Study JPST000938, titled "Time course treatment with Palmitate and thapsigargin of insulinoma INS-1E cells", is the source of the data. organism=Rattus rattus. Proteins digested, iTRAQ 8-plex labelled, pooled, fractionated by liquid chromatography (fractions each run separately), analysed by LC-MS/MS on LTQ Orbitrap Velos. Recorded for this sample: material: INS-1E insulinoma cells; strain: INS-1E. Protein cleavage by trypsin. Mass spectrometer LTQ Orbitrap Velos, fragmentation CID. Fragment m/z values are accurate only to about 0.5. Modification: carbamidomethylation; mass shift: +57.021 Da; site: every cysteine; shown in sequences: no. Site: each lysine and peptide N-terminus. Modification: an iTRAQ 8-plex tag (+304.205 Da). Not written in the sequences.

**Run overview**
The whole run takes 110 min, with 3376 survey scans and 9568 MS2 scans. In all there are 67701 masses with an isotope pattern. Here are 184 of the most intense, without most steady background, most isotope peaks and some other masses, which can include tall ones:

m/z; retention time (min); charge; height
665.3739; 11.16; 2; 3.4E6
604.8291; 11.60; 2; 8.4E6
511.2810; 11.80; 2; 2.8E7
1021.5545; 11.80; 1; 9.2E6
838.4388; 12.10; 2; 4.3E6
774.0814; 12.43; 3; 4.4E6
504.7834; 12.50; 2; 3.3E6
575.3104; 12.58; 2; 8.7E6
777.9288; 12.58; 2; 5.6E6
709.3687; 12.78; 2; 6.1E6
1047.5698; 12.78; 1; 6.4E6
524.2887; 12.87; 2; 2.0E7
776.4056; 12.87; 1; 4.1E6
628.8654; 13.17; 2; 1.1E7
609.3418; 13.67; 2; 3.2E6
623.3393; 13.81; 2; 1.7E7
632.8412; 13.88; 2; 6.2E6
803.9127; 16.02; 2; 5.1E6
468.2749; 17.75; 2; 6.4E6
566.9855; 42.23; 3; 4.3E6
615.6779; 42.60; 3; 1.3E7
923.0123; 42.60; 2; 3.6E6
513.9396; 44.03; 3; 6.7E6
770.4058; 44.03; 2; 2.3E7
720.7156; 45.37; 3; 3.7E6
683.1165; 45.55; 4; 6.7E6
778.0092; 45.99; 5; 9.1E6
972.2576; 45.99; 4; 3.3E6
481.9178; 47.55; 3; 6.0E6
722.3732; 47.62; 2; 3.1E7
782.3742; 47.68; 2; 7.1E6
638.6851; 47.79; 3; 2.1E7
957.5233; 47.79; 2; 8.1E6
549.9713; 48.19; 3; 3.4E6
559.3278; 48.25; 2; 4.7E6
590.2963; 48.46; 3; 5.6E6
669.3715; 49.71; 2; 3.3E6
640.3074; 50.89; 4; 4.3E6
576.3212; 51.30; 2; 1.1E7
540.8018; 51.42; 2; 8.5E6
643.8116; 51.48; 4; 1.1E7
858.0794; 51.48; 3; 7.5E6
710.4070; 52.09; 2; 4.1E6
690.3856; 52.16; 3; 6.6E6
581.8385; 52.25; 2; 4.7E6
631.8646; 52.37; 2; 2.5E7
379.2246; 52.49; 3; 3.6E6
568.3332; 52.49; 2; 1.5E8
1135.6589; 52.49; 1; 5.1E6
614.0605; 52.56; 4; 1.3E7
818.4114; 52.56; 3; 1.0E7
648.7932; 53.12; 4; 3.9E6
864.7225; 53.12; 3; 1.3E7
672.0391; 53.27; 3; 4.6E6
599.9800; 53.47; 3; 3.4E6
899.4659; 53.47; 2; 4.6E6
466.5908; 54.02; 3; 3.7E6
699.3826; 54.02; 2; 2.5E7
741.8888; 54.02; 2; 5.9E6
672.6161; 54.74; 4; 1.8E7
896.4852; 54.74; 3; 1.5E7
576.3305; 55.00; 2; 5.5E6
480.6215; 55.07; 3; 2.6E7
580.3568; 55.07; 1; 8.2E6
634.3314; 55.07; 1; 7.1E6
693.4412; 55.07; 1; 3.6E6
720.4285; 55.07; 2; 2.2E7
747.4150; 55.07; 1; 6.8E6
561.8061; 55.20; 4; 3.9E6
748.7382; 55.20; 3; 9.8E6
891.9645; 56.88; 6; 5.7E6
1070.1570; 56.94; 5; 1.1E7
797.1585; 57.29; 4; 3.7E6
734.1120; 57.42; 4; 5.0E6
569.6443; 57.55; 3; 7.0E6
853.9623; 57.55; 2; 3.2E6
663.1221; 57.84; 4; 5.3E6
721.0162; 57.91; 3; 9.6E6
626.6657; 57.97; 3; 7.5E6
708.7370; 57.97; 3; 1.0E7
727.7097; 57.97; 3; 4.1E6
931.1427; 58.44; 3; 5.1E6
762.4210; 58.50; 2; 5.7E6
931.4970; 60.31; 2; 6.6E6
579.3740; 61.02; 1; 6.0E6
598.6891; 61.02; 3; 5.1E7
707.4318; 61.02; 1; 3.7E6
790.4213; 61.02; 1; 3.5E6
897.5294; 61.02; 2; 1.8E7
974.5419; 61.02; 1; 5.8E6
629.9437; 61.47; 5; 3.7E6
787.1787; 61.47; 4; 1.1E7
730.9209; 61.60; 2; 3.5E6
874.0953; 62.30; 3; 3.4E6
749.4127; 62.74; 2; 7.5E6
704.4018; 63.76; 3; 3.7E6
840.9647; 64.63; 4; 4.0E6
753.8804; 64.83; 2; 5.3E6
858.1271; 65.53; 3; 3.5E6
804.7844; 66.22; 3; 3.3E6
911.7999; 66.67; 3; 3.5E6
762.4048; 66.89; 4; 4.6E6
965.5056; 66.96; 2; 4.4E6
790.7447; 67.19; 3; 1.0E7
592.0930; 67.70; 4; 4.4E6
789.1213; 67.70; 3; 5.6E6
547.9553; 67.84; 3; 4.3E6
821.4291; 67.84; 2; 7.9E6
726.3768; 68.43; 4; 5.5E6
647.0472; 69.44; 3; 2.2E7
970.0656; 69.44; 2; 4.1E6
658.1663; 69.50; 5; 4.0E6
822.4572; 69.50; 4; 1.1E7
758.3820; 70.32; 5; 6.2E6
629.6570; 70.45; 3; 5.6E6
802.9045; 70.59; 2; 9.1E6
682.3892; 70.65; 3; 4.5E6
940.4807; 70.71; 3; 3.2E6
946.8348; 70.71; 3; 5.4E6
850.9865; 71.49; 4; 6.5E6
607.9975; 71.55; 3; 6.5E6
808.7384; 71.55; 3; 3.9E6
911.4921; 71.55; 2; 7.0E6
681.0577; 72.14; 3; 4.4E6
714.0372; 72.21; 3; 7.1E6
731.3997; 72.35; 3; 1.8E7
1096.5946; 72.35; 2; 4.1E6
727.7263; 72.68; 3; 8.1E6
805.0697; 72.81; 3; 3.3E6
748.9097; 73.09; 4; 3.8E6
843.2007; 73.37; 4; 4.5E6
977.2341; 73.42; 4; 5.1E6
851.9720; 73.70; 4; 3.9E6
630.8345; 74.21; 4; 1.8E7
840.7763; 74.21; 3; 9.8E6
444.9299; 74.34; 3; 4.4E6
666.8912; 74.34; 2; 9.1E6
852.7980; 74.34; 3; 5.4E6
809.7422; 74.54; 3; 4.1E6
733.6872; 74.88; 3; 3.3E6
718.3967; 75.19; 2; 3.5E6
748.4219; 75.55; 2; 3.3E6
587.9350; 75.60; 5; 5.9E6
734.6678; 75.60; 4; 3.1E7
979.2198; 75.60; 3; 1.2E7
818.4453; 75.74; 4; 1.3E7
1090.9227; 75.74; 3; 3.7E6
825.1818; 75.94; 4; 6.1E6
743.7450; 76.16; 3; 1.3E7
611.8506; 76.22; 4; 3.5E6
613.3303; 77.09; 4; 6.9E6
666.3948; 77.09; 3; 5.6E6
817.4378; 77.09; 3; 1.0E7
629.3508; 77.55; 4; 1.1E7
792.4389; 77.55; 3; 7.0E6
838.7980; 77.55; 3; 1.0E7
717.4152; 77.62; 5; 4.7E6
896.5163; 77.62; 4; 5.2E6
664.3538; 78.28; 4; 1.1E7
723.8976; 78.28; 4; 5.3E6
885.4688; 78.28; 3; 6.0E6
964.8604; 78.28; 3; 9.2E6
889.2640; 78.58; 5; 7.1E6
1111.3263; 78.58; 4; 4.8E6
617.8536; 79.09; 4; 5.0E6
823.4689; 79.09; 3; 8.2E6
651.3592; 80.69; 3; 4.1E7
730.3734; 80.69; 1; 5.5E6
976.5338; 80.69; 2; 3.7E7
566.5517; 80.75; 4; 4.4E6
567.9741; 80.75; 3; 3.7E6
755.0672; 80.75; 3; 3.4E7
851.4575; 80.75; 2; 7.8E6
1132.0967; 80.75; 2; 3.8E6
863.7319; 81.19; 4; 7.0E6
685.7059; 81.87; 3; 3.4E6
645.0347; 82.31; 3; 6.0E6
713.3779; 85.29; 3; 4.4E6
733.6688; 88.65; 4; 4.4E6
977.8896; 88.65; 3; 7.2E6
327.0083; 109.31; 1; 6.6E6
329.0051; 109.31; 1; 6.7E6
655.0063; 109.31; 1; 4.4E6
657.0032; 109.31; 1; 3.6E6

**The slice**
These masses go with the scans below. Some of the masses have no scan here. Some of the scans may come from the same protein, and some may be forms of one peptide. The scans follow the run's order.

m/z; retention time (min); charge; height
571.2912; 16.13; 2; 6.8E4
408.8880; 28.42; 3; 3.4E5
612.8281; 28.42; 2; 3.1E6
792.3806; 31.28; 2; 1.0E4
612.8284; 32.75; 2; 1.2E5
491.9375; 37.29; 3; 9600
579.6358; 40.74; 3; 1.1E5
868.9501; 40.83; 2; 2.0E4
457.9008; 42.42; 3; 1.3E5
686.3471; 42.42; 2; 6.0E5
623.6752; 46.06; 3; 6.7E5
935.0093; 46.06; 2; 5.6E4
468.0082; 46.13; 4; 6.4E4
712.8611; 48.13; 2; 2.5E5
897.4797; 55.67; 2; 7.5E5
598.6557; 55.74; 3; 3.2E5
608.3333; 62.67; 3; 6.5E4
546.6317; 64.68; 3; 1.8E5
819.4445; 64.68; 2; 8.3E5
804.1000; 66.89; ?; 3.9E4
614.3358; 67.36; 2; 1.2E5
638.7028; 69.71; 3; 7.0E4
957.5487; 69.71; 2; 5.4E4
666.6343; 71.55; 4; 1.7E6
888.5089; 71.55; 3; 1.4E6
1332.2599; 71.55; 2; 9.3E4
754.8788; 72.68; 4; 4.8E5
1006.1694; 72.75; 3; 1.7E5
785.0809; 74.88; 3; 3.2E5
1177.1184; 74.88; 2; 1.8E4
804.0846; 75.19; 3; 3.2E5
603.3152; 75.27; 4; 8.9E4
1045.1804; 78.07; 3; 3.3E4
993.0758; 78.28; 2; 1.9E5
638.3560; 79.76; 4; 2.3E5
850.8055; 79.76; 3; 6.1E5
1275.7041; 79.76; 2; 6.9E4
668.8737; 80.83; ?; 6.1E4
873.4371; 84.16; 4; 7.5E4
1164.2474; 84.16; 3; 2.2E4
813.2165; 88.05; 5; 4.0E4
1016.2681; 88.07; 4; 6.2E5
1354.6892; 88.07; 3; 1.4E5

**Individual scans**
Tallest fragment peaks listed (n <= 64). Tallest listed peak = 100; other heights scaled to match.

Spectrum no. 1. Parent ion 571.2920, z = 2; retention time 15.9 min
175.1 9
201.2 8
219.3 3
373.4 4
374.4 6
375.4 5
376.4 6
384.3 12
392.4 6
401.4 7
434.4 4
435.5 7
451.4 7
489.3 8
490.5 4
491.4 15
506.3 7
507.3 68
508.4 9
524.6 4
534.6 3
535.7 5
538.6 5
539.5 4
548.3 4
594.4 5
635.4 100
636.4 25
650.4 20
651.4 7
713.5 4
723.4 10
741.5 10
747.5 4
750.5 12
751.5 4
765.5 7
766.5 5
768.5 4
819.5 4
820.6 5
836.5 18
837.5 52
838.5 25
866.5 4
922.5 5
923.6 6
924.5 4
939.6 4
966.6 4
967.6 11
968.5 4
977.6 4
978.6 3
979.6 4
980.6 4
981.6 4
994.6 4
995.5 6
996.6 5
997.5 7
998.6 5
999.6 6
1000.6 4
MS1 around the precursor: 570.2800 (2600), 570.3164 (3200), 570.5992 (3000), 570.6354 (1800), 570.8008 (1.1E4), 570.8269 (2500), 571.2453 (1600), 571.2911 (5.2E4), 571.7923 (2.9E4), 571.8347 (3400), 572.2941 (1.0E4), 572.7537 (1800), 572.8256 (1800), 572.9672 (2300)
Labelled peaks: 175.1 = y1, 401.4 = y3, 548.3 = y4, 635.4 = y5, 750.5 = y6, 392.4 = b1, 507.3 = b2, 594.4 = b3, 741.5 = b4, 967.6 = b6, 384.3 = y3-17, 489.3 = b2-18, 723.4 = b4-18, 820.6 = b5-18, 713.5 = a4, 508.4 = b2 13C, 636.4 = y5 13C, 751.5 = y6 13C, 968.5 = b6 13C
Top hit: SDSFPER
Certainty: 80%

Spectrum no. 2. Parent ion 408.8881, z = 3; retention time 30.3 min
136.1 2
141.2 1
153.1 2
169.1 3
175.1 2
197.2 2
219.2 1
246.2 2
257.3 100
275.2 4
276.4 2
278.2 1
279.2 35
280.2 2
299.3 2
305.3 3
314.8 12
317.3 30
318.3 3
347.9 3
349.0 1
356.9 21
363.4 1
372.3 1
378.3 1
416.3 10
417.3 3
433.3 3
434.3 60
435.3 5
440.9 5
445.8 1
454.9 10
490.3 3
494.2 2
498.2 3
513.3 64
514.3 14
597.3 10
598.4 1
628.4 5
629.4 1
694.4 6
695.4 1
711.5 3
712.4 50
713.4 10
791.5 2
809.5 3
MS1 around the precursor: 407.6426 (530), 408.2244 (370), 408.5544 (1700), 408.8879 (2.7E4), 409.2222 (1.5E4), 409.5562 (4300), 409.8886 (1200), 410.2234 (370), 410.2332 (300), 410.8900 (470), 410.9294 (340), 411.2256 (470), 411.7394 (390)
Labelled peaks: 246.2 = y2, 317.3 = y3, 416.3 = y4, 513.3 = y5, 257.3 = y5^2+, 628.4 = y6, 314.8 = y6^2+, 434.3 = b1, 597.3 = b2, 712.4 = b3, 356.9 = b3^2+, 809.5 = b4, 454.9 = b5^2+, 490.3 = b6^2+, 694.4 = b3-18, 136.1 = imm Y, 417.3 = y4 13C, 435.3 = b1 13C, 514.3 = y5 13C, 598.4 = b2 13C, 629.4 = y6 13C, 695.4 = b3-18 13C, 713.4 = b3 13C
Top hit: EYDPVAAR
Certainty: 99%

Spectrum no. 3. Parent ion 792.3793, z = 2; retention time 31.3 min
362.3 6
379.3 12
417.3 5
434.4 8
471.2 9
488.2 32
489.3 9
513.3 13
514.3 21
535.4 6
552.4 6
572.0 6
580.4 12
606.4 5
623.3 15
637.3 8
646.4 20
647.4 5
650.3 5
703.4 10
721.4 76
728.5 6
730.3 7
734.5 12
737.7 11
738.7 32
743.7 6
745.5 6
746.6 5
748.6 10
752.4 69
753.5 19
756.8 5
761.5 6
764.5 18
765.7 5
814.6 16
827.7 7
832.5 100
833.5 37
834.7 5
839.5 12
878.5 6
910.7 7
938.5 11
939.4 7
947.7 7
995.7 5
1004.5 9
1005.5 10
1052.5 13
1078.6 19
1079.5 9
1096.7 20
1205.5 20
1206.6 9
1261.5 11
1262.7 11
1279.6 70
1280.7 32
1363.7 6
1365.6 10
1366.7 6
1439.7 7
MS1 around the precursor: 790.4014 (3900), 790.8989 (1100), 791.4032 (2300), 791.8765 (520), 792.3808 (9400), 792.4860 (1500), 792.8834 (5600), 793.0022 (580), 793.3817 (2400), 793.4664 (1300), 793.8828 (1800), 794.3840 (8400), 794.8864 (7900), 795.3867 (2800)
Labelled peaks: none
Top hit: none found

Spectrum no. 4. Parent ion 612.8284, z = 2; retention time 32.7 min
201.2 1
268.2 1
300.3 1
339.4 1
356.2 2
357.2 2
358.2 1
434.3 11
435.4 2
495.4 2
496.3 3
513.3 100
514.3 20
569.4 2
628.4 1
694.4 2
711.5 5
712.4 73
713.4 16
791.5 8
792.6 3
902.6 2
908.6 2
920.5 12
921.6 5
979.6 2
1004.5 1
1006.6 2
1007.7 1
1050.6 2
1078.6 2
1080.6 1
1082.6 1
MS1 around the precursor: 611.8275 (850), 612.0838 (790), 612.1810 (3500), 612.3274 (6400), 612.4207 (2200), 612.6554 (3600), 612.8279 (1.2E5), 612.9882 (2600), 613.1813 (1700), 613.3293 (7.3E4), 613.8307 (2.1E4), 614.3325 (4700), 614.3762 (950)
The same neutral mass as scan 2, at another charge, but 2 min later. The peaks in common include scan 2's b1, b3 and y5.
Labelled peaks: 513.3 = y5, 791.5 = y7, 434.3 = b1, 712.4 = b3, 908.6 = b5, 979.6 = b6, 1050.6 = b7, 495.4 = y5-18, 496.3 = y5-17, 694.4 = b3-18, 569.4 = a2, 435.4 = b1 13C, 514.3 = y5 13C, 713.4 = b3 13C, 792.6 = y7 13C
Top hit: EYDPVAAR
Certainty: 99%

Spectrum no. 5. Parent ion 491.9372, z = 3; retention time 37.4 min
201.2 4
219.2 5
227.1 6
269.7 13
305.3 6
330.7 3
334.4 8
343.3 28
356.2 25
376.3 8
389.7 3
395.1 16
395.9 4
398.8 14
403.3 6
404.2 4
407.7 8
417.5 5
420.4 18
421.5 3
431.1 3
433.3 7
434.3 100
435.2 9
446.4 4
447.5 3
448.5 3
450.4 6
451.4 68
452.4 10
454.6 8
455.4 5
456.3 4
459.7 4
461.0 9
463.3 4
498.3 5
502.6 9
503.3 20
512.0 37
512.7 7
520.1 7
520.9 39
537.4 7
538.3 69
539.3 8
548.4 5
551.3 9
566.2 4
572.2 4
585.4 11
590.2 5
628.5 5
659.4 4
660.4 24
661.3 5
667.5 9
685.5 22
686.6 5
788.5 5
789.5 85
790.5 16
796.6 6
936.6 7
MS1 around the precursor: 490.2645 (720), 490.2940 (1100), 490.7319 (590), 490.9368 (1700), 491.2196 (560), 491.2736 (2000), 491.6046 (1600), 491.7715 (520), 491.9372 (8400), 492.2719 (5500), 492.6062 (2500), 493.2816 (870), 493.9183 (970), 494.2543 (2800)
Labelled peaks: 451.4 = y1, 538.3 = y2, 269.7 = y2^2+, 685.5 = y3, 343.3 = y3^2+, 520.9 = y6^2+, 434.3 = b1, 660.4 = b3, 789.5 = b4, 395.1 = b4^2+, 936.6 = b5, 433.3 = y1-18, 667.5 = y3-18, 398.8 = y4-18^2+, 503.3 = b6-18^2+ or a2, 512.0 = b6^2+ or y6-18^2+, 435.2 = b1 13C, 452.4 = y1 13C, 539.3 = y2 13C, 661.3 = b3 13C, 686.6 = y3 13C, 790.5 = b4 13C
Top hit: EPEEFSK
Certainty: 95%

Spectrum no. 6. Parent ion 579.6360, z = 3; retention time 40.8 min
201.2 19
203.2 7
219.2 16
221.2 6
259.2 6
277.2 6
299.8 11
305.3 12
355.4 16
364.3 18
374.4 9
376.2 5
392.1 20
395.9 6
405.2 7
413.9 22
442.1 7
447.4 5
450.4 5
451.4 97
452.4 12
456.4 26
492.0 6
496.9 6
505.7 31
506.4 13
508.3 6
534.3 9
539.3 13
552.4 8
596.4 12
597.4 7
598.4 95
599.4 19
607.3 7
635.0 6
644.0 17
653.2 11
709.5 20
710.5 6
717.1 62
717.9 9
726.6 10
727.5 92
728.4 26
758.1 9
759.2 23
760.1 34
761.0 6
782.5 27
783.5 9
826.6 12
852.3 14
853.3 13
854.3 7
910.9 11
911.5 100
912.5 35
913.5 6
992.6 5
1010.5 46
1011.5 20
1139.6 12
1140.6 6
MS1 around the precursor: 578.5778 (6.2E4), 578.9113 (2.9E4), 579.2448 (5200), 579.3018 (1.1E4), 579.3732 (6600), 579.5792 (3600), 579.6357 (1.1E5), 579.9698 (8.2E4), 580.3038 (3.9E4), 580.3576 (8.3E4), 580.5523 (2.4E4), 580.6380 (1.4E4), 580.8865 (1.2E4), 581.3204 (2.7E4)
Labelled peaks: 451.4 = y1, 598.4 = y2, 299.8 = y2^2+, 727.5 = y3, 826.6 = y4, 413.9 = y4^2+, 539.3 = b2, 596.4 = b3, 782.5 = b5, 911.5 = b6, 456.4 = b6^2+, 1010.5 = b7, 505.7 = b7^2+, 1139.6 = b8, 644.0 = b9^2+, 709.5 = y3-18, 447.4 = b6-18^2+, 992.6 = b7-18, 496.9 = b7-18^2+, 635.0 = b9-18^2+, 364.3 = a1 or y3^2+, 392.1 = b5^2+ or b1, 452.4 = y1 13C, 599.4 = y2 13C, 728.4 = y3 13C, 783.5 = b5 13C, 912.5 = b6 13C, 1011.5 = b7 13C, 1140.6 = b8 13C
Top hit: SFGGEEVEM[Oxidation]K
Certainty: 99%

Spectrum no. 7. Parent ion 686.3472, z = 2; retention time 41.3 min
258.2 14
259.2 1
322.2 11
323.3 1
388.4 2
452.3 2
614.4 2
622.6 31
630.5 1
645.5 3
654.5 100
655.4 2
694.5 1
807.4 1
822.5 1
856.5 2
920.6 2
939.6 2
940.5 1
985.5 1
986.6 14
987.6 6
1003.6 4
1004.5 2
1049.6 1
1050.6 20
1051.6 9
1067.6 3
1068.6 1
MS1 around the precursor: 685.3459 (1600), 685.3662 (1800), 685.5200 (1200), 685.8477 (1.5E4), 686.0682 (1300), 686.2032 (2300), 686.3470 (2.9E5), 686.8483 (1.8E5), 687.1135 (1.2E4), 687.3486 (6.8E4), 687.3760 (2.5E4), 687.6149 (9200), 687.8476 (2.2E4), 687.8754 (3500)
Labelled peaks: 322.2 = y2, 452.3 = b1, 694.5 = b3, 822.5 = b4, 1050.6 = b6, 1051.6 = b6 13C
Top hit: M[Oxidation]LEQLDM[Oxidation]R
Certainty: 90%

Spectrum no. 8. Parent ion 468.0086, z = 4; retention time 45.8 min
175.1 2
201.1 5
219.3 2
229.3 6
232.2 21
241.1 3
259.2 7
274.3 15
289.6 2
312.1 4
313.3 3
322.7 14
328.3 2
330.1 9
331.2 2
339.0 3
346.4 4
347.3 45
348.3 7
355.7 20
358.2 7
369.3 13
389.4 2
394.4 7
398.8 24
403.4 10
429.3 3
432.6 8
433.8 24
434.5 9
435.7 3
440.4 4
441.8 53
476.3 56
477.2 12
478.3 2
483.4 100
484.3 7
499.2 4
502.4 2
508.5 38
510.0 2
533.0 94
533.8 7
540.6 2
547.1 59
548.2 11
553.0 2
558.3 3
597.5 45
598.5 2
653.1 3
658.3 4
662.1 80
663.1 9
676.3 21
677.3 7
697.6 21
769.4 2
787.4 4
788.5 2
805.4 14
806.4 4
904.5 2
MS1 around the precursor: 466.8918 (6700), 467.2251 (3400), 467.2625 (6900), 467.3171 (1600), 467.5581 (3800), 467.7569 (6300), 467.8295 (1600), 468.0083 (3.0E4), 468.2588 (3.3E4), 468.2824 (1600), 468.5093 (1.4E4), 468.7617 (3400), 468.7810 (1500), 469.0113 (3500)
Labelled peaks: 175.1 = y1, 232.2 = y2, 347.3 = y3, 476.3 = y4, 274.3 = y5^2+, 676.3 = y6, 805.4 = y7, 403.4 = y7^2+, 904.5 = y8, 369.3 = b1^2+, 433.8 = b2^2+, 483.4 = b3^2+, 533.0 = b4^2+, 597.5 = b5^2+, 662.1 = b6^2+, 697.6 = b7^2+, 658.3 = y6-18, 787.4 = y7-18, 477.2 = y4 13C, 677.3 = y6 13C, 788.5 = y7-18 13C, 806.4 = y7 13C
Top hit: KEVVEEAEN[Deamidated]GR
Certainty: 98%

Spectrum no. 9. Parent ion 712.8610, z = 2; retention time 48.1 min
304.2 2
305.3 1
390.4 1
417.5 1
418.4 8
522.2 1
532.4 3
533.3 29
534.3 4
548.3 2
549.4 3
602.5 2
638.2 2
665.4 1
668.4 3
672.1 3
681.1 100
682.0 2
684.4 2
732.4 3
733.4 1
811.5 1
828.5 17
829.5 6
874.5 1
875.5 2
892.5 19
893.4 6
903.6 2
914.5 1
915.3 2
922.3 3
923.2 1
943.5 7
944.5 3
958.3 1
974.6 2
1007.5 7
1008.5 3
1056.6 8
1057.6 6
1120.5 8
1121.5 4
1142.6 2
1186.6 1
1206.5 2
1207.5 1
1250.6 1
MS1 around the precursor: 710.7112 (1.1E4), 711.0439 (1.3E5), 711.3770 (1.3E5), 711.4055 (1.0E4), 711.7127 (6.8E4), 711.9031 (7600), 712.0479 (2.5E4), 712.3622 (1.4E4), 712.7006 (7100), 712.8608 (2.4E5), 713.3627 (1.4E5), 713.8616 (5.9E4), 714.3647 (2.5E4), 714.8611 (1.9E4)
Labelled peaks: 304.2 = y2, 732.4 = y6, 892.5 = y7, 1007.5 = y8, 418.4 = b1, 533.3 = b2, 903.6 = b5, 974.6 = b6, 1250.6 = b8, 390.4 = a1, 665.4 = a3, 534.3 = b2 13C, 733.4 = y6 13C, 893.4 = y7 13C, 1008.5 = y8 13C
Top hit: LDCPLAM[Oxidation]ER
Certainty: 99%

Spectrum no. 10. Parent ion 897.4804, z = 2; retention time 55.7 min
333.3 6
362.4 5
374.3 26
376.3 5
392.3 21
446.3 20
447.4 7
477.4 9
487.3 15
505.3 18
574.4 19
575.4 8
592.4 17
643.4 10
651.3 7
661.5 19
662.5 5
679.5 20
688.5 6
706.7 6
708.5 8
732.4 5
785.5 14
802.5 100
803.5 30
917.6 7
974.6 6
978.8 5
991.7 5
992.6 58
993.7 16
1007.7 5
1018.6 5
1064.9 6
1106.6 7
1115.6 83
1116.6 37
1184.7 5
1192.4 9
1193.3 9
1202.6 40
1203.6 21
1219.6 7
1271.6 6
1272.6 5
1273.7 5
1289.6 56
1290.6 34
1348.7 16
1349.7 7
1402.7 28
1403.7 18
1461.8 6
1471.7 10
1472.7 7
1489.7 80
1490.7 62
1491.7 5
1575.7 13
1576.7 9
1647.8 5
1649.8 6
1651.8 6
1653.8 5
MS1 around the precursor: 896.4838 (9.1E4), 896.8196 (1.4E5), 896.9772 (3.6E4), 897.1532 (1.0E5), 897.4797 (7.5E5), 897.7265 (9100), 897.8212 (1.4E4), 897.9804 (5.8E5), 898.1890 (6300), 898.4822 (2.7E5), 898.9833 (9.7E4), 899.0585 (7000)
Labelled peaks: 333.3 = y3, 446.3 = y4, 688.5 = y6, 802.5 = y7, 917.6 = y8, 1018.6 = y9, 1115.6 = y10, 1202.6 = y11, 1289.6 = y12, 1402.7 = y13, 392.3 = b1, 505.3 = b2, 592.4 = b3, 679.5 = b4, 992.6 = b7, 1106.6 = b8, 1219.6 = b9, 1348.7 = b10, 1461.8 = b11, 785.5 = y7-17, 1184.7 = y11-18, 1271.6 = y12-18, 487.3 = b2-18, 574.4 = b3-18, 661.5 = b4-18, 974.6 = b7-18, 477.4 = a2, 651.3 = a4, 447.4 = y4 13C, 662.5 = b4-18 13C, 803.5 = y7 13C, 993.7 = b7 13C, 1116.6 = y10 13C, 1203.6 = y11 13C, 1290.6 = y12 13C, 1349.7 = b10 13C, 1403.7 = y13 13C
Top hit: SLSSPTDNLELSAR
Certainty: 99%

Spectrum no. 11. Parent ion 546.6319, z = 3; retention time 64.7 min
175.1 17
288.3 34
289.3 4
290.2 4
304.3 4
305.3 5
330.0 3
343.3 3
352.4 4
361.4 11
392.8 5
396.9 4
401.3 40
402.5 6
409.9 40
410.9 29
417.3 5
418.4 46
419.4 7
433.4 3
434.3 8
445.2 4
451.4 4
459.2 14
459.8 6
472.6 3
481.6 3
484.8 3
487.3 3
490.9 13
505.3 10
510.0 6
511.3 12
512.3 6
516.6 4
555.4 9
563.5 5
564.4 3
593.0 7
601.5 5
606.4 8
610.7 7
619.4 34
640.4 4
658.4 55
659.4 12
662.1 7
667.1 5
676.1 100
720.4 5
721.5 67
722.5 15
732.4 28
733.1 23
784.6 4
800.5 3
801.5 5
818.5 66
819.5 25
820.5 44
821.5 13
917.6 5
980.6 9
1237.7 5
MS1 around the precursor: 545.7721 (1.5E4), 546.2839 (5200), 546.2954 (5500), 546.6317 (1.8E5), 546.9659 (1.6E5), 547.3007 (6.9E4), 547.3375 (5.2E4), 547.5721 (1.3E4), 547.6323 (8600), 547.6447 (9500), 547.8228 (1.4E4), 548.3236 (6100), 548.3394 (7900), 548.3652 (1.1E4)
Labelled peaks: 175.1 = y1, 288.3 = y2, 401.3 = y3, 658.4 = y5, 818.5 = y6, 409.9 = y6^2+, 917.6 = y7, 459.2 = y7^2+, 418.4 = b1, 505.3 = b2, 606.4 = b3, 721.5 = b4, 361.4 = b4^2+, 820.5 = b5, 980.6 = b6, 490.9 = b6^2+, 555.4 = b7^2+, 1237.7 = b8, 619.4 = b8^2+, 676.1 = b9^2+, 732.4 = b10^2+, 511.3 = y4-18, 640.4 = y5-18, 487.3 = b2-18, 419.4 = b1 13C, 659.4 = y5 13C, 722.5 = b4 13C, 819.5 = y6 13C, 821.5 = b5 13C
Top hit: LSTDVCEQILR
Certainty: 99%

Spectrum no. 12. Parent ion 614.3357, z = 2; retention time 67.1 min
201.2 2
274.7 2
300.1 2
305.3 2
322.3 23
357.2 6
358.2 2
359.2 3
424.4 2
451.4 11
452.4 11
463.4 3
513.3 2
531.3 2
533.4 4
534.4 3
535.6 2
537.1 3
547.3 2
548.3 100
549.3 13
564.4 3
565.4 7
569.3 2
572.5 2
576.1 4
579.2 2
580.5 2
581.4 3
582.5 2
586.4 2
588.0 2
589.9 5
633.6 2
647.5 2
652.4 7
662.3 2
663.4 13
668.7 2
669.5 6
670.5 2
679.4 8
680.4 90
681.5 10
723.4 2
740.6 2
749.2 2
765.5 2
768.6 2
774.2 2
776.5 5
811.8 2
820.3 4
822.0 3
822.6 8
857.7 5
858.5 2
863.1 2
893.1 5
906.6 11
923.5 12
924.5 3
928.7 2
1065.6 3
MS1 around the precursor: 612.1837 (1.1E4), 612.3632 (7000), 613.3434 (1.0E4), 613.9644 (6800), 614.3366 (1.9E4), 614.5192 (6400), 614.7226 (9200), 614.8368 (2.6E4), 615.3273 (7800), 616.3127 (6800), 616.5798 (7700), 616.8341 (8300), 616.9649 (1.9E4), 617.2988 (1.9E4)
Labelled peaks: 322.3 = y2, 451.4 = y3, 548.3 = y4, 663.4 = y5, 776.5 = y6, 452.4 = b1, 565.4 = b2, 680.4 = b3, 906.6 = b5, 305.3 = y2-17, 531.3 = y4-17, 424.4 = a1, 652.4 = a3, 549.3 = y4 13C, 681.5 = b3 13C
Top hit: FLDPEFR
Certainty: 98%

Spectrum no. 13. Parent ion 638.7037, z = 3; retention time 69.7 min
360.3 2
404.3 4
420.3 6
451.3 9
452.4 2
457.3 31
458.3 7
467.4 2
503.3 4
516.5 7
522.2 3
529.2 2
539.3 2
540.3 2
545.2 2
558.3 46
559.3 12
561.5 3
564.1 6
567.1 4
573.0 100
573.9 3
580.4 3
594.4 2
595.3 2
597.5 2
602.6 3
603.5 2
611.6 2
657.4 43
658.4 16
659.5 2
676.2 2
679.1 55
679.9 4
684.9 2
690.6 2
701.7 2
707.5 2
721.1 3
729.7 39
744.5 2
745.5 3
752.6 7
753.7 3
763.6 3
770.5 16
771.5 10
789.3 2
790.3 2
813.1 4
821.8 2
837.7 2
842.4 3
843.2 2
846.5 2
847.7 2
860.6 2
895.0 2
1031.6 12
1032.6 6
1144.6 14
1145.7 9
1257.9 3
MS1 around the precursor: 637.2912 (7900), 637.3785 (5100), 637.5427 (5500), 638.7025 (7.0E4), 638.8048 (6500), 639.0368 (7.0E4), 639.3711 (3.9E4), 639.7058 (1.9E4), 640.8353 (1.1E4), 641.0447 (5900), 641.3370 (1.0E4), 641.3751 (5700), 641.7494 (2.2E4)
Labelled peaks: 457.3 = y5, 558.3 = y6, 657.4 = y7, 770.5 = y8, 404.3 = b1, 503.3 = b2, 745.5 = b4, 860.6 = b5, 1031.6 = b7, 1144.6 = b8, 573.0 = b8^2+, 1257.9 = b9, 679.1 = b10^2+, 729.7 = b11^2+, 458.3 = y5 13C, 559.3 = y6 13C, 658.4 = y7 13C, 771.5 = y8 13C, 1032.6 = b7 13C, 1145.7 = b8 13C
Top hit: VVLEDGNLLVTPGAGR
Certainty: 99%

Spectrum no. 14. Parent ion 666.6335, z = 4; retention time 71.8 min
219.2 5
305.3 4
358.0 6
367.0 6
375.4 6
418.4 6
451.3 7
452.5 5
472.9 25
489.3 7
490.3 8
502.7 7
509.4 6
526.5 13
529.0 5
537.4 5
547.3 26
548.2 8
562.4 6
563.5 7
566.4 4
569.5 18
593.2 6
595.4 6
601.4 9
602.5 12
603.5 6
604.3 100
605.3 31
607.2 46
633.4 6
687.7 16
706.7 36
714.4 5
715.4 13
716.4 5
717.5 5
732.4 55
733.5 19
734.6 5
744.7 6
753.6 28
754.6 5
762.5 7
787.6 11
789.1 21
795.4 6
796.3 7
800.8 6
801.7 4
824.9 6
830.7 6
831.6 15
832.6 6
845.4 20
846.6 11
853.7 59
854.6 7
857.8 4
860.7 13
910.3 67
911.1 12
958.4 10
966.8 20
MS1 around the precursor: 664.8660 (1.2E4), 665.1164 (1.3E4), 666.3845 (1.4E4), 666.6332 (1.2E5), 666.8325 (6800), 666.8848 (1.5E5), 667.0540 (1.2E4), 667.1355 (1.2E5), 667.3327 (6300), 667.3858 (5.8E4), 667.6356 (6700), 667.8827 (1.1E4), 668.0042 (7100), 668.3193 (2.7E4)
Labelled peaks: 375.4 = y3, 490.3 = y4, 547.3 = y5, 604.3 = y6, 732.4 = y7, 845.4 = y8, 958.4 = y9, 860.7 = y13^2+, 418.4 = b1, 489.3 = b2, 602.5 = b3, 717.5 = b4, 831.6 = b5, 472.9 = b6^2+, 753.6 = b8^2+, 789.1 = b9^2+, 853.7 = b10^2+, 910.3 = b11^2+, 966.8 = b12^2+, 714.4 = y7-18, 715.4 = y7-17, 548.2 = y5 13C, 603.5 = b3 13C, 605.3 = y6 13C, 716.4 = y7-17 13C, 733.5 = y7 13C, 832.6 = b5 13C, 846.6 = y8 13C
Top hit: LAIDNLEKAELLQGGDSLR
Certainty: 99%

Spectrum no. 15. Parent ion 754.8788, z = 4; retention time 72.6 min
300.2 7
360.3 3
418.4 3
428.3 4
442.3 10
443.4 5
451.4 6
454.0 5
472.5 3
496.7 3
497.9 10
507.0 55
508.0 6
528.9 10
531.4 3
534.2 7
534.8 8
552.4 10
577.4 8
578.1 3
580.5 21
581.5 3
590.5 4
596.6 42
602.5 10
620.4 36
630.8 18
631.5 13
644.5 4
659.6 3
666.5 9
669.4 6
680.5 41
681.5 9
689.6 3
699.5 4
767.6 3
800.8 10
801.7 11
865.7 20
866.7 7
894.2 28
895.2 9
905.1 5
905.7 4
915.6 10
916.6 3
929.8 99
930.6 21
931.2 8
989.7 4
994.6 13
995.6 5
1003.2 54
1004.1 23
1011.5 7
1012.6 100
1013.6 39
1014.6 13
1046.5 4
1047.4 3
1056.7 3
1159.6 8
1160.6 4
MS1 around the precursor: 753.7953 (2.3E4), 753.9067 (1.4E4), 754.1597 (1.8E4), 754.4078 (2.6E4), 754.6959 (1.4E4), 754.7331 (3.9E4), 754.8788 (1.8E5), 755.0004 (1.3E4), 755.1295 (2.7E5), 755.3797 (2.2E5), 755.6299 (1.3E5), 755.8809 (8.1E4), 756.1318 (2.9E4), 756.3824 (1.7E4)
Labelled peaks: 451.4 = y1, 552.4 = y2, 915.6 = y5, 1012.6 = y6, 507.0 = y6^2+, 580.5 = y7^2+, 644.5 = y9^2+, 442.3 = b1, 1056.7 = b6, 528.9 = b6^2+, 602.5 = b7^2+, 630.8 = b8^2+, 680.5 = b9^2+, 800.8 = b11^2+, 865.7 = b12^2+, 894.2 = b13^2+, 929.8 = b14^2+, 1003.2 = b15^2+, 916.6 = y5 13C, 1013.6 = y6 13C
Top hit: HPCEDIFGVQLEGAFPDTM[Oxidation]TK
Certainty: 99%

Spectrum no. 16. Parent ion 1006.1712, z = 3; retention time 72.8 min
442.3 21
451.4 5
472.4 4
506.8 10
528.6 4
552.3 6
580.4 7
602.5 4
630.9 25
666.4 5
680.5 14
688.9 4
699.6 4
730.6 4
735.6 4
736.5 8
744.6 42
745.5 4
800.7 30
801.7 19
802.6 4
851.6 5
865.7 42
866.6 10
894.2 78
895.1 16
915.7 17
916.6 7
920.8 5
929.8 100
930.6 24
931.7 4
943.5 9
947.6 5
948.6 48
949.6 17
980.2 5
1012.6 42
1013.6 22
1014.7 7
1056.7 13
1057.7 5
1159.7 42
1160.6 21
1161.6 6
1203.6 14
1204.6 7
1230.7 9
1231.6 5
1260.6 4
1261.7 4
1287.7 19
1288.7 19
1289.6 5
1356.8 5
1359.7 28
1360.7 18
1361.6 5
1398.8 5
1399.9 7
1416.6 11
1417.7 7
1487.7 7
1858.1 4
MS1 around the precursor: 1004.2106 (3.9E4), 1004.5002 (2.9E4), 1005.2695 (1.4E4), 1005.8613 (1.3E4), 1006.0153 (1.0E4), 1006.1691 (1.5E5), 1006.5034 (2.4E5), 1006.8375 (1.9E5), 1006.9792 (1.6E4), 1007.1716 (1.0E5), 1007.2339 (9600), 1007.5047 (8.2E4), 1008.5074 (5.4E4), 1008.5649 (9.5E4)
The same neutral mass as scan 15, in a different charge state and at about the same time. Recurring here: that scan's b13^2+, b14^2+, y1, y2, y5, y6, y6^2+ and y7^2+.
Labelled peaks: 451.4 = y1, 552.3 = y2, 915.7 = y5, 1012.6 = y6, 506.8 = y6^2+, 580.4 = y7^2+, 1230.7 = y8, 1287.7 = y9, 442.3 = b1, 943.5 = b5, 472.4 = b5^2+, 1056.7 = b6, 1203.6 = b7, 602.5 = b7^2+, 1260.6 = b8, 630.9 = b8^2+, 1359.7 = b9, 680.5 = b9^2+, 1487.7 = b10, 744.6 = b10^2+, 865.7 = b12^2+, 894.2 = b13^2+, 1858.1 = b14, 929.8 = b14^2+, 1398.8 = y10-18, 735.6 = b10-18^2+, 800.7 = y4 or b11^2+, 916.6 = y5 13C, 1013.6 = y6 13C, 1057.7 = b6 13C, 1204.6 = b7 13C, 1231.6 = y8 13C, 1261.7 = b8 13C, 1288.7 = y9 13C, 1360.7 = b9 13C
Top hit: HPCEDIFGVQLEGAFPDTM[Oxidation]TK
Certainty: 99%

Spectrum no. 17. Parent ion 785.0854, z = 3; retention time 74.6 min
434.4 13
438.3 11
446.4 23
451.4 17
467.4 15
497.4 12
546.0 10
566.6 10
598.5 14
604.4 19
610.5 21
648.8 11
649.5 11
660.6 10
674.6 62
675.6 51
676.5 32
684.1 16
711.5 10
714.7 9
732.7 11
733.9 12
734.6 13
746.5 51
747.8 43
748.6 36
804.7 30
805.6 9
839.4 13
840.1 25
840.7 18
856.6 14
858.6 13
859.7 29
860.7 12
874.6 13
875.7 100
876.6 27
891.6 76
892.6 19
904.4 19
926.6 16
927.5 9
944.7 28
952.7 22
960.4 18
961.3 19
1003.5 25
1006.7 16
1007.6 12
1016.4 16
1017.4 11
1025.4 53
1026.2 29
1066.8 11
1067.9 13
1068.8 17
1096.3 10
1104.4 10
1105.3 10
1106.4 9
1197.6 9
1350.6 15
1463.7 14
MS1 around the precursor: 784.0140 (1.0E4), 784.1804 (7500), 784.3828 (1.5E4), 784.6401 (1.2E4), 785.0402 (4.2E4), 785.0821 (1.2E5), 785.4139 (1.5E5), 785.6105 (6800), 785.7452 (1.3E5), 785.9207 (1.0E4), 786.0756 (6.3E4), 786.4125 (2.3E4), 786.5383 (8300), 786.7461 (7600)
Labelled peaks: 604.4 = y5, 746.5 = y7, 859.7 = y8, 1006.7 = y9, 904.4 = y15^2+, 434.4 = b1, 546.0 = b6^2+, 610.5 = b7^2+, 674.6 = b8^2+, 804.7 = b10^2+, 875.7 = b12^2+, 860.7 = y8 13C, 1007.6 = y9 13C
Top hit: ELEREEEQFLAASLQTR
Certainty: 90%

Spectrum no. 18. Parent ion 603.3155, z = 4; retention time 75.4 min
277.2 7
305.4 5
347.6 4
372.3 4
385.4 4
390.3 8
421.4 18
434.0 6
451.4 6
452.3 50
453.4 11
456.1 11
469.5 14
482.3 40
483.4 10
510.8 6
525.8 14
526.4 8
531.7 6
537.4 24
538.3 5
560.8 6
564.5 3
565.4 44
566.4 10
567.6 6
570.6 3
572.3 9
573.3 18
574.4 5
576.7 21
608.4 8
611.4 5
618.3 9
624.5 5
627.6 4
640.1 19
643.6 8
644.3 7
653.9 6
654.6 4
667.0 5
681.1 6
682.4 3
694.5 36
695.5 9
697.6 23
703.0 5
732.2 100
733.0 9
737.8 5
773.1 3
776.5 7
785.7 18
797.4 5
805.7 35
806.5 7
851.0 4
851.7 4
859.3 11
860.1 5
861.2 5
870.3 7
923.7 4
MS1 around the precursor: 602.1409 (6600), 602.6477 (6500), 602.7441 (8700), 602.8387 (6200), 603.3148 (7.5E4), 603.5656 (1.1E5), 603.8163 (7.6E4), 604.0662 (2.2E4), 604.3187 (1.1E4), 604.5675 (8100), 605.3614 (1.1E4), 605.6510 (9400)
Labelled peaks: 482.3 = y4, 611.4 = y5, 469.5 = y8^2+, 525.8 = y9^2+, 640.1 = y11^2+, 697.6 = y12^2+, 859.3 = y14^2+, 923.7 = y15^2+, 452.3 = b1, 565.4 = b2, 694.5 = b3, 537.4 = a2, 573.3 = y14^3+ or y10-18^2+, 453.4 = b1 13C, 483.4 = y4 13C, 566.4 = b2 13C, 695.5 = b3 13C
Top hit: FLEM[Dioxidation]CDDLLARVEPPLR
Certainty: 90%

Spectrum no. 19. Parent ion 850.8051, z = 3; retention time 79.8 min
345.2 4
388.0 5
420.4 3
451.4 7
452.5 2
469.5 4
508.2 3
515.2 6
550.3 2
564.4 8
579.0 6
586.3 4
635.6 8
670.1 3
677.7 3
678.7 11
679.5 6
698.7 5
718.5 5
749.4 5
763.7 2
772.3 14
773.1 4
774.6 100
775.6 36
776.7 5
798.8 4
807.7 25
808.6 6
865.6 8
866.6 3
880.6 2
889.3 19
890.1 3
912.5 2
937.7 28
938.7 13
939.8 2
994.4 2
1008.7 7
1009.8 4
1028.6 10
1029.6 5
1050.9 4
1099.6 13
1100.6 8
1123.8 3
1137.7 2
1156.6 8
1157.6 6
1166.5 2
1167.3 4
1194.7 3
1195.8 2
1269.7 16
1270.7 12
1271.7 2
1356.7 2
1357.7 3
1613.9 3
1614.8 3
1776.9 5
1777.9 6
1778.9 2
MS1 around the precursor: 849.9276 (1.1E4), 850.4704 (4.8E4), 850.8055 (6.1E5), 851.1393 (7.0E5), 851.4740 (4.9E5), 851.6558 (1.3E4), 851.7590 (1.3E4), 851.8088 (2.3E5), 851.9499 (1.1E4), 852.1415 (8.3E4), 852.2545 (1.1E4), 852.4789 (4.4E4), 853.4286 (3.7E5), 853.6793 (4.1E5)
Labelled peaks: 451.4 = y1, 564.4 = y2, 774.6 = y4, 388.0 = y4^2+, 937.7 = y5, 469.5 = y5^2+, 1008.7 = y6, 1137.7 = y7, 1194.7 = y8, 420.4 = b1, 718.5 = b4, 865.6 = b5, 1028.6 = b6, 1099.6 = b7, 1156.6 = b8, 1269.7 = b9, 635.6 = b9^2+, 1356.7 = b10, 678.7 = b10^2+, 772.3 = b12^2+, 1613.9 = b13, 807.7 = b13^2+, 1776.9 = b14, 889.3 = b14^2+, 670.1 = b10-18^2+, 452.5 = y1 13C, 775.6 = y4 13C, 866.6 = b5 13C, 938.7 = y5 13C, 1029.6 = b6 13C, 1100.6 = b7 13C, 1157.6 = b8 13C, 1195.8 = y8 13C, 1270.7 = b9 13C, 1614.8 = b13 13C, 1777.9 = b14 13C
Top hit: DLGQFYAGLSGEAYPIIK
Certainty: 99%

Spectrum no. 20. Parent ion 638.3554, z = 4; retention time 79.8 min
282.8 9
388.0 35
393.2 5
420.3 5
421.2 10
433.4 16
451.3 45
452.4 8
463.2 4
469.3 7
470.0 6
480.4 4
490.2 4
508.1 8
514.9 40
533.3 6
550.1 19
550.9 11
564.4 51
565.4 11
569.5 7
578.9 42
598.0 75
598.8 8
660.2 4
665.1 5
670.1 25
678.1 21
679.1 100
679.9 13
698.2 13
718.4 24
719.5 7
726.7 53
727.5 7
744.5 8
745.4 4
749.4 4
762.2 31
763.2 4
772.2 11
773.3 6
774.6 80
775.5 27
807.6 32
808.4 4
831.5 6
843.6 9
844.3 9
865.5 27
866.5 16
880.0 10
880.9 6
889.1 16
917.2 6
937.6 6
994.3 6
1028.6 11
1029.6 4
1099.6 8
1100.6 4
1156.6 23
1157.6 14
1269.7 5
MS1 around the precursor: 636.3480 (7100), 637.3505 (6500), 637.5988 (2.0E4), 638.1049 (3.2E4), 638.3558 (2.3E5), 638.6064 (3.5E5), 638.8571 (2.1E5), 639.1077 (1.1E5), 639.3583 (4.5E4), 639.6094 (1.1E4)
The same neutral mass as scan 19, in a different charge state and at about the same time. Recurring here: that scan's b13^2+, b14^2+, y1, y2, y4, y4^2+, y5 and y5^2+.
Labelled peaks: 451.3 = y1, 564.4 = y2, 282.8 = y2^2+, 774.6 = y4, 388.0 = y4^2+, 937.6 = y5, 469.3 = y5^2+, 569.5 = y7^2+, 598.0 = y8^2+, 698.2 = y10^2+, 726.7 = y11^2+, 762.2 = y12^2+, 843.6 = y13^2+, 917.2 = y14^2+, 420.3 = b1, 533.3 = b2, 718.4 = b4, 865.5 = b5, 1028.6 = b6, 514.9 = b6^2+, 1099.6 = b7, 1156.6 = b8, 578.9 = b8^2+, 1269.7 = b9, 679.1 = b10^2+, 772.2 = b12^2+, 807.6 = b13^2+, 889.1 = b14^2+, 670.1 = b10-18^2+, 880.0 = b14-18^2+, 433.4 = y1-18 or b5^2+, 452.4 = y1 13C, 565.4 = y2 13C, 719.5 = b4 13C, 775.5 = y4 13C, 866.5 = b5 13C, 1029.6 = b6 13C, 1100.6 = b7 13C, 1157.6 = b8 13C
Top hit: DLGQFYAGLSGEAYPIIK
Certainty: 99%

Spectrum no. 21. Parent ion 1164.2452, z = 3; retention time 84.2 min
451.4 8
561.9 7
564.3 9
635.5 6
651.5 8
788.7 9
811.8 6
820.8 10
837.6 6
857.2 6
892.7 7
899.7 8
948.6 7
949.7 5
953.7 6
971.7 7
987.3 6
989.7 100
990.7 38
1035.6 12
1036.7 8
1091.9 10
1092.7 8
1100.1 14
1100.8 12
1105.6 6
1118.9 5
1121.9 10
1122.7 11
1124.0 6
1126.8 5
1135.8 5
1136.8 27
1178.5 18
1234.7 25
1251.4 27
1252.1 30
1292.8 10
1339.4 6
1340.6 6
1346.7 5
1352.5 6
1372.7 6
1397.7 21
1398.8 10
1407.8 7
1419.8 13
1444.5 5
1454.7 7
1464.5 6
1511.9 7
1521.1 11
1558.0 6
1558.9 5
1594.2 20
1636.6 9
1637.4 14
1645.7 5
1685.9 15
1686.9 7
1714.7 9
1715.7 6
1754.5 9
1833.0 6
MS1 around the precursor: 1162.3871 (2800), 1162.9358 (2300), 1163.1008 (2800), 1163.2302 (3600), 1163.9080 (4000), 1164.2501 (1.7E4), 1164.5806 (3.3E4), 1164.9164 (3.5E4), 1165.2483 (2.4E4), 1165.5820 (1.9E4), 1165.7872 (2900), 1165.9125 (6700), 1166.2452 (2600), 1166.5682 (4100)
Labelled peaks: 451.4 = y1, 635.5 = y3, 892.7 = y6, 989.7 = y7, 1136.8 = y8, 1511.9 = y11, 1352.5 = y21^2+, 788.7 = b4, 948.6 = b5, 1035.6 = b6, 1234.7 = b9, 1397.7 = b10, 1685.9 = b12, 1833.0 = b13, 1121.9 = b16^2+, 1178.5 = b17^2+, 1251.4 = b18^2+, 1521.1 = b24^2+, 971.7 = y7-18, 1419.8 = b22-18^2+, 1036.7 = b6 13C, 1398.8 = b10 13C, 1686.9 = b12 13C
Top hit: IEQLCSGAAYCQFM[Oxidation]DM[Oxidation]LFPGSIALK
Certainty: 99%

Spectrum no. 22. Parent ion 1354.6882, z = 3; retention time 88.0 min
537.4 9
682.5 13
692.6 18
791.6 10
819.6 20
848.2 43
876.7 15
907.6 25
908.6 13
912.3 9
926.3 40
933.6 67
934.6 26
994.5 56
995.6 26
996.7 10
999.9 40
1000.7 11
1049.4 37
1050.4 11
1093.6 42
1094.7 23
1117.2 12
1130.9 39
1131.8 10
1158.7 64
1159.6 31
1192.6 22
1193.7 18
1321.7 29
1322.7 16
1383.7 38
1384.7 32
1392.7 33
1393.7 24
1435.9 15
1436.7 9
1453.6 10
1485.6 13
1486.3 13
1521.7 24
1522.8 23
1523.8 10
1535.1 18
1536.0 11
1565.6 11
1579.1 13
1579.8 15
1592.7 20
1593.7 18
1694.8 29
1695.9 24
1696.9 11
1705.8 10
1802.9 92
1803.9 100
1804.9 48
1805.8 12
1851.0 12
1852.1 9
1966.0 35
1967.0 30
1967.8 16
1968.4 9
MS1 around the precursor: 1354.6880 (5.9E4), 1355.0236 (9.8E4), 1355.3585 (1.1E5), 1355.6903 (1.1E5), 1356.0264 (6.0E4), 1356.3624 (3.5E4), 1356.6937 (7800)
Labelled peaks: 907.6 = y9, 994.5 = y10, 1093.6 = y11, 1192.6 = y12, 1321.7 = y13, 1392.7 = y14, 1521.7 = y15, 1592.7 = y16, 1705.8 = y17, 1802.9 = y18, 1966.0 = y19, 1565.6 = y30^2+, 682.5 = b3, 819.6 = b4, 933.6 = b5, 1158.7 = b7, 1383.7 = b9, 692.6 = b9^2+, 1579.8 = b11, 1694.8 = b12, 848.2 = b12^2+, 876.7 = b13^2+, 1851.0 = b14, 926.3 = b14^2+, 999.9 = b15^2+, 1049.4 = b16^2+, 1130.9 = b17^2+, 1435.9 = b23^2+, 1485.6 = b24^2+, 1535.1 = b25^2+, 908.6 = y9 13C, 934.6 = b5 13C, 995.6 = y10 13C, 1094.7 = y11 13C, 1159.6 = b7 13C, 1193.7 = y12 13C, 1322.7 = y13 13C, 1384.7 = b9 13C, 1393.7 = y14 13C, 1522.8 = y15 13C, 1593.7 = y16 13C, 1695.9 = b12 13C, 1803.9 = y18 13C, 1852.1 = b14 13C, 1967.0 = y19 13C
Top hit: LTYHNPQPQPVDGVFVYPLAEAEVVSGFEAEAAGR
Certainty: 99%

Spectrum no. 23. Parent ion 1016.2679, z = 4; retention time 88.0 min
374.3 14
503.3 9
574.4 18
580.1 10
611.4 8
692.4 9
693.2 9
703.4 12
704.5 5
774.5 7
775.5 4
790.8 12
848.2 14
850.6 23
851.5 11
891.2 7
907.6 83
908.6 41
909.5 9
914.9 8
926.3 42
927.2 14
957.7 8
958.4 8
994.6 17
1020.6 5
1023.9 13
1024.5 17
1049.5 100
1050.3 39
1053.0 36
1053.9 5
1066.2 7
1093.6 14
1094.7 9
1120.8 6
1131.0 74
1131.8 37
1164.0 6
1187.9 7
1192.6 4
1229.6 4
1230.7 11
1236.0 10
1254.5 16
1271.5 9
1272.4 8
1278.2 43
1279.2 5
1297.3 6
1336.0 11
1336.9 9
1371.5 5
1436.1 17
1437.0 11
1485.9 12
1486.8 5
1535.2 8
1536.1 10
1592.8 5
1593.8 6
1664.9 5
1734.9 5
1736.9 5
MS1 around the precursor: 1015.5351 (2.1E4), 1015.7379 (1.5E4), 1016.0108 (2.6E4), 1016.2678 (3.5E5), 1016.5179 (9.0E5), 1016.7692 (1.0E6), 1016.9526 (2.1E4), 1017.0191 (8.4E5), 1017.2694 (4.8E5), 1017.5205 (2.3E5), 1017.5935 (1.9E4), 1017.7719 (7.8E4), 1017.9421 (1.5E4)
The same neutral mass as scan 22, in a different charge state and at about the same time. The peaks in common include that scan's b17^2+, b23^2+, b25^2+, y9, y10, y11, y12 and y16.
Labelled peaks: 374.3 = y4, 503.3 = y5, 574.4 = y6, 703.4 = y7, 850.6 = y8, 907.6 = y9, 994.6 = y10, 1093.6 = y11, 1192.6 = y12, 1592.8 = y16, 580.1 = b7^2+, 692.4 = b9^2+, 790.8 = b11^2+, 848.2 = b12^2+, 926.3 = b14^2+, 1049.5 = b16^2+, 1131.0 = b17^2+, 1236.0 = b19^2+, 1271.5 = b20^2+, 1336.0 = b21^2+, 1371.5 = b22^2+, 1436.1 = b23^2+, 1535.2 = b25^2+, 1734.9 = b13-17, 704.5 = y7 13C, 851.5 = y8 13C, 908.6 = y9 13C, 1094.7 = y11 13C
Top hit: LTYHNPQPQPVDGVFVYPLAEAEVVSGFEAEAAGR
Certainty: 99%

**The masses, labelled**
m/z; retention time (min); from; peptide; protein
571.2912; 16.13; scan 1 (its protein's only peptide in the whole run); SDSFPER (uncertain); Nelfe, if the peptide is right (rests on one peptide)
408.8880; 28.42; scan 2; EYDPVAAR; Mapre1
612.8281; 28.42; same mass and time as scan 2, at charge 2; EYDPVAAR; Mapre1
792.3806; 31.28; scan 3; unlabelled; -
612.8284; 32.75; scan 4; EYDPVAAR; Mapre1
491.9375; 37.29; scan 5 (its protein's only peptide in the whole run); EPEEFSK; Fsd1l (rests on one peptide)
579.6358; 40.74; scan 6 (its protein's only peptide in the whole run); SFGGEEVEM[Oxidation]K; Rhpn2 (rests on one peptide)
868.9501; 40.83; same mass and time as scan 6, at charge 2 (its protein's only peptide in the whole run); SFGGEEVEM[Oxidation]K; Rhpn2 (rests on one peptide)
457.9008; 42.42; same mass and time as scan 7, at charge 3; M[Oxidation]LEQLDM[Oxidation]R; Ddx39a (or a close relative)
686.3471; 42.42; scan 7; M[Oxidation]LEQLDM[Oxidation]R; Ddx39a (or a close relative)
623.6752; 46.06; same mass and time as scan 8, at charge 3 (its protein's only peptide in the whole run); KEVVEEAEN[Deamidated]GR; Ptma (rests on one peptide)
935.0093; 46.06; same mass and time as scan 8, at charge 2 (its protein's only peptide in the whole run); KEVVEEAEN[Deamidated]GR; Ptma (rests on one peptide)
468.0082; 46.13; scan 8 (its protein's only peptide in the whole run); KEVVEEAEN[Deamidated]GR; Ptma (rests on one peptide)
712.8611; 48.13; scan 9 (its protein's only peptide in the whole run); LDCPLAM[Oxidation]ER; Vps28 (rests on one peptide)
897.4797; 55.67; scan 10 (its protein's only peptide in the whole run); SLSSPTDNLELSAR; Git1 (rests on one peptide)
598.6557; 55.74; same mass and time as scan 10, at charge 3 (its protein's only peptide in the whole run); SLSSPTDNLELSAR; Git1 (rests on one peptide)
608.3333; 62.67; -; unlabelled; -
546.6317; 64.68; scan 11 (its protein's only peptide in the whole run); LSTDVCEQILR; Carmil1 (rests on one peptide)
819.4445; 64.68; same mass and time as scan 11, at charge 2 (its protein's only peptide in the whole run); LSTDVCEQILR; Carmil1 (rests on one peptide)
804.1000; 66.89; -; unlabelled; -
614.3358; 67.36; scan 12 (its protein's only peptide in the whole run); FLDPEFR; Zfp318 (rests on one peptide)
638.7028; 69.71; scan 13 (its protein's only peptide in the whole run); VVLEDGNLLVTPGAGR; Dpysl4 (rests on one peptide)
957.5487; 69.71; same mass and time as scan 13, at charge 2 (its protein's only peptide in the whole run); VVLEDGNLLVTPGAGR; Dpysl4 (rests on one peptide)
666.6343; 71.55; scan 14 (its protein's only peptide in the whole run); LAIDNLEKAELLQGGDSLR; Bnip1 (rests on one peptide)
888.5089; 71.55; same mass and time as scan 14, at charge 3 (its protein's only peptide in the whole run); LAIDNLEKAELLQGGDSLR; Bnip1 (rests on one peptide)
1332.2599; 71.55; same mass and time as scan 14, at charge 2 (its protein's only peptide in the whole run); LAIDNLEKAELLQGGDSLR; Bnip1 (rests on one peptide)
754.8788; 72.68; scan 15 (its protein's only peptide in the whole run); HPCEDIFGVQLEGAFPDTM[Oxidation]TK; Dus3l (rests on one peptide)
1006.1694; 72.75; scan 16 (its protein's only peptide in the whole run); HPCEDIFGVQLEGAFPDTM[Oxidation]TK; Dus3l (rests on one peptide)
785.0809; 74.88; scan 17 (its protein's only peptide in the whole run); ELEREEEQFLAASLQTR; Rbsn (rests on one peptide)
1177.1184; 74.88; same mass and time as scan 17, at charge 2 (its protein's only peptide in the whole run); ELEREEEQFLAASLQTR; Rbsn (rests on one peptide)
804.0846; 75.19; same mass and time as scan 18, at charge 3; FLEM[Dioxidation]CDDLLARVEPPLR; Hspa4
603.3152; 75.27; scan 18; FLEM[Dioxidation]CDDLLARVEPPLR; Hspa4
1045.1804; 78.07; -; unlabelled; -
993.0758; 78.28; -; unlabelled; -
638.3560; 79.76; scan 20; DLGQFYAGLSGEAYPIIK; Epm2aip1
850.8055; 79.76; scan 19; DLGQFYAGLSGEAYPIIK; Epm2aip1
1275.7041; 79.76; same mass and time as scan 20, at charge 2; DLGQFYAGLSGEAYPIIK; Epm2aip1
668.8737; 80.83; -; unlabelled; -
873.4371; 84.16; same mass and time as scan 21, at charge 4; IEQLCSGAAYCQFM[Oxidation]DM[Oxidation]LFPGSIALK; Mapre1
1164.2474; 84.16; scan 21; IEQLCSGAAYCQFM[Oxidation]DM[Oxidation]LFPGSIALK; Mapre1
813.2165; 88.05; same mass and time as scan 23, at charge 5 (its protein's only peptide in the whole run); LTYHNPQPQPVDGVFVYPLAEAEVVSGFEAEAAGR; Vwa5b2 (rests on one peptide)
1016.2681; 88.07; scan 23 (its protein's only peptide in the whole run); LTYHNPQPQPVDGVFVYPLAEAEVVSGFEAEAAGR; Vwa5b2 (rests on one peptide)
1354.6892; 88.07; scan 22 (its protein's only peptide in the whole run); LTYHNPQPQPVDGVFVYPLAEAEVVSGFEAEAAGR; Vwa5b2 (rests on one peptide)

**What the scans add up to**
- Scans 2, 4 and 21: 2 peptides of Microtubule-associated protein RP/EB family member 1 (Mapre1, Q66HR2, Rattus norvegicus). These scans cover residues 35-59 and 123-130 of its 268 residues.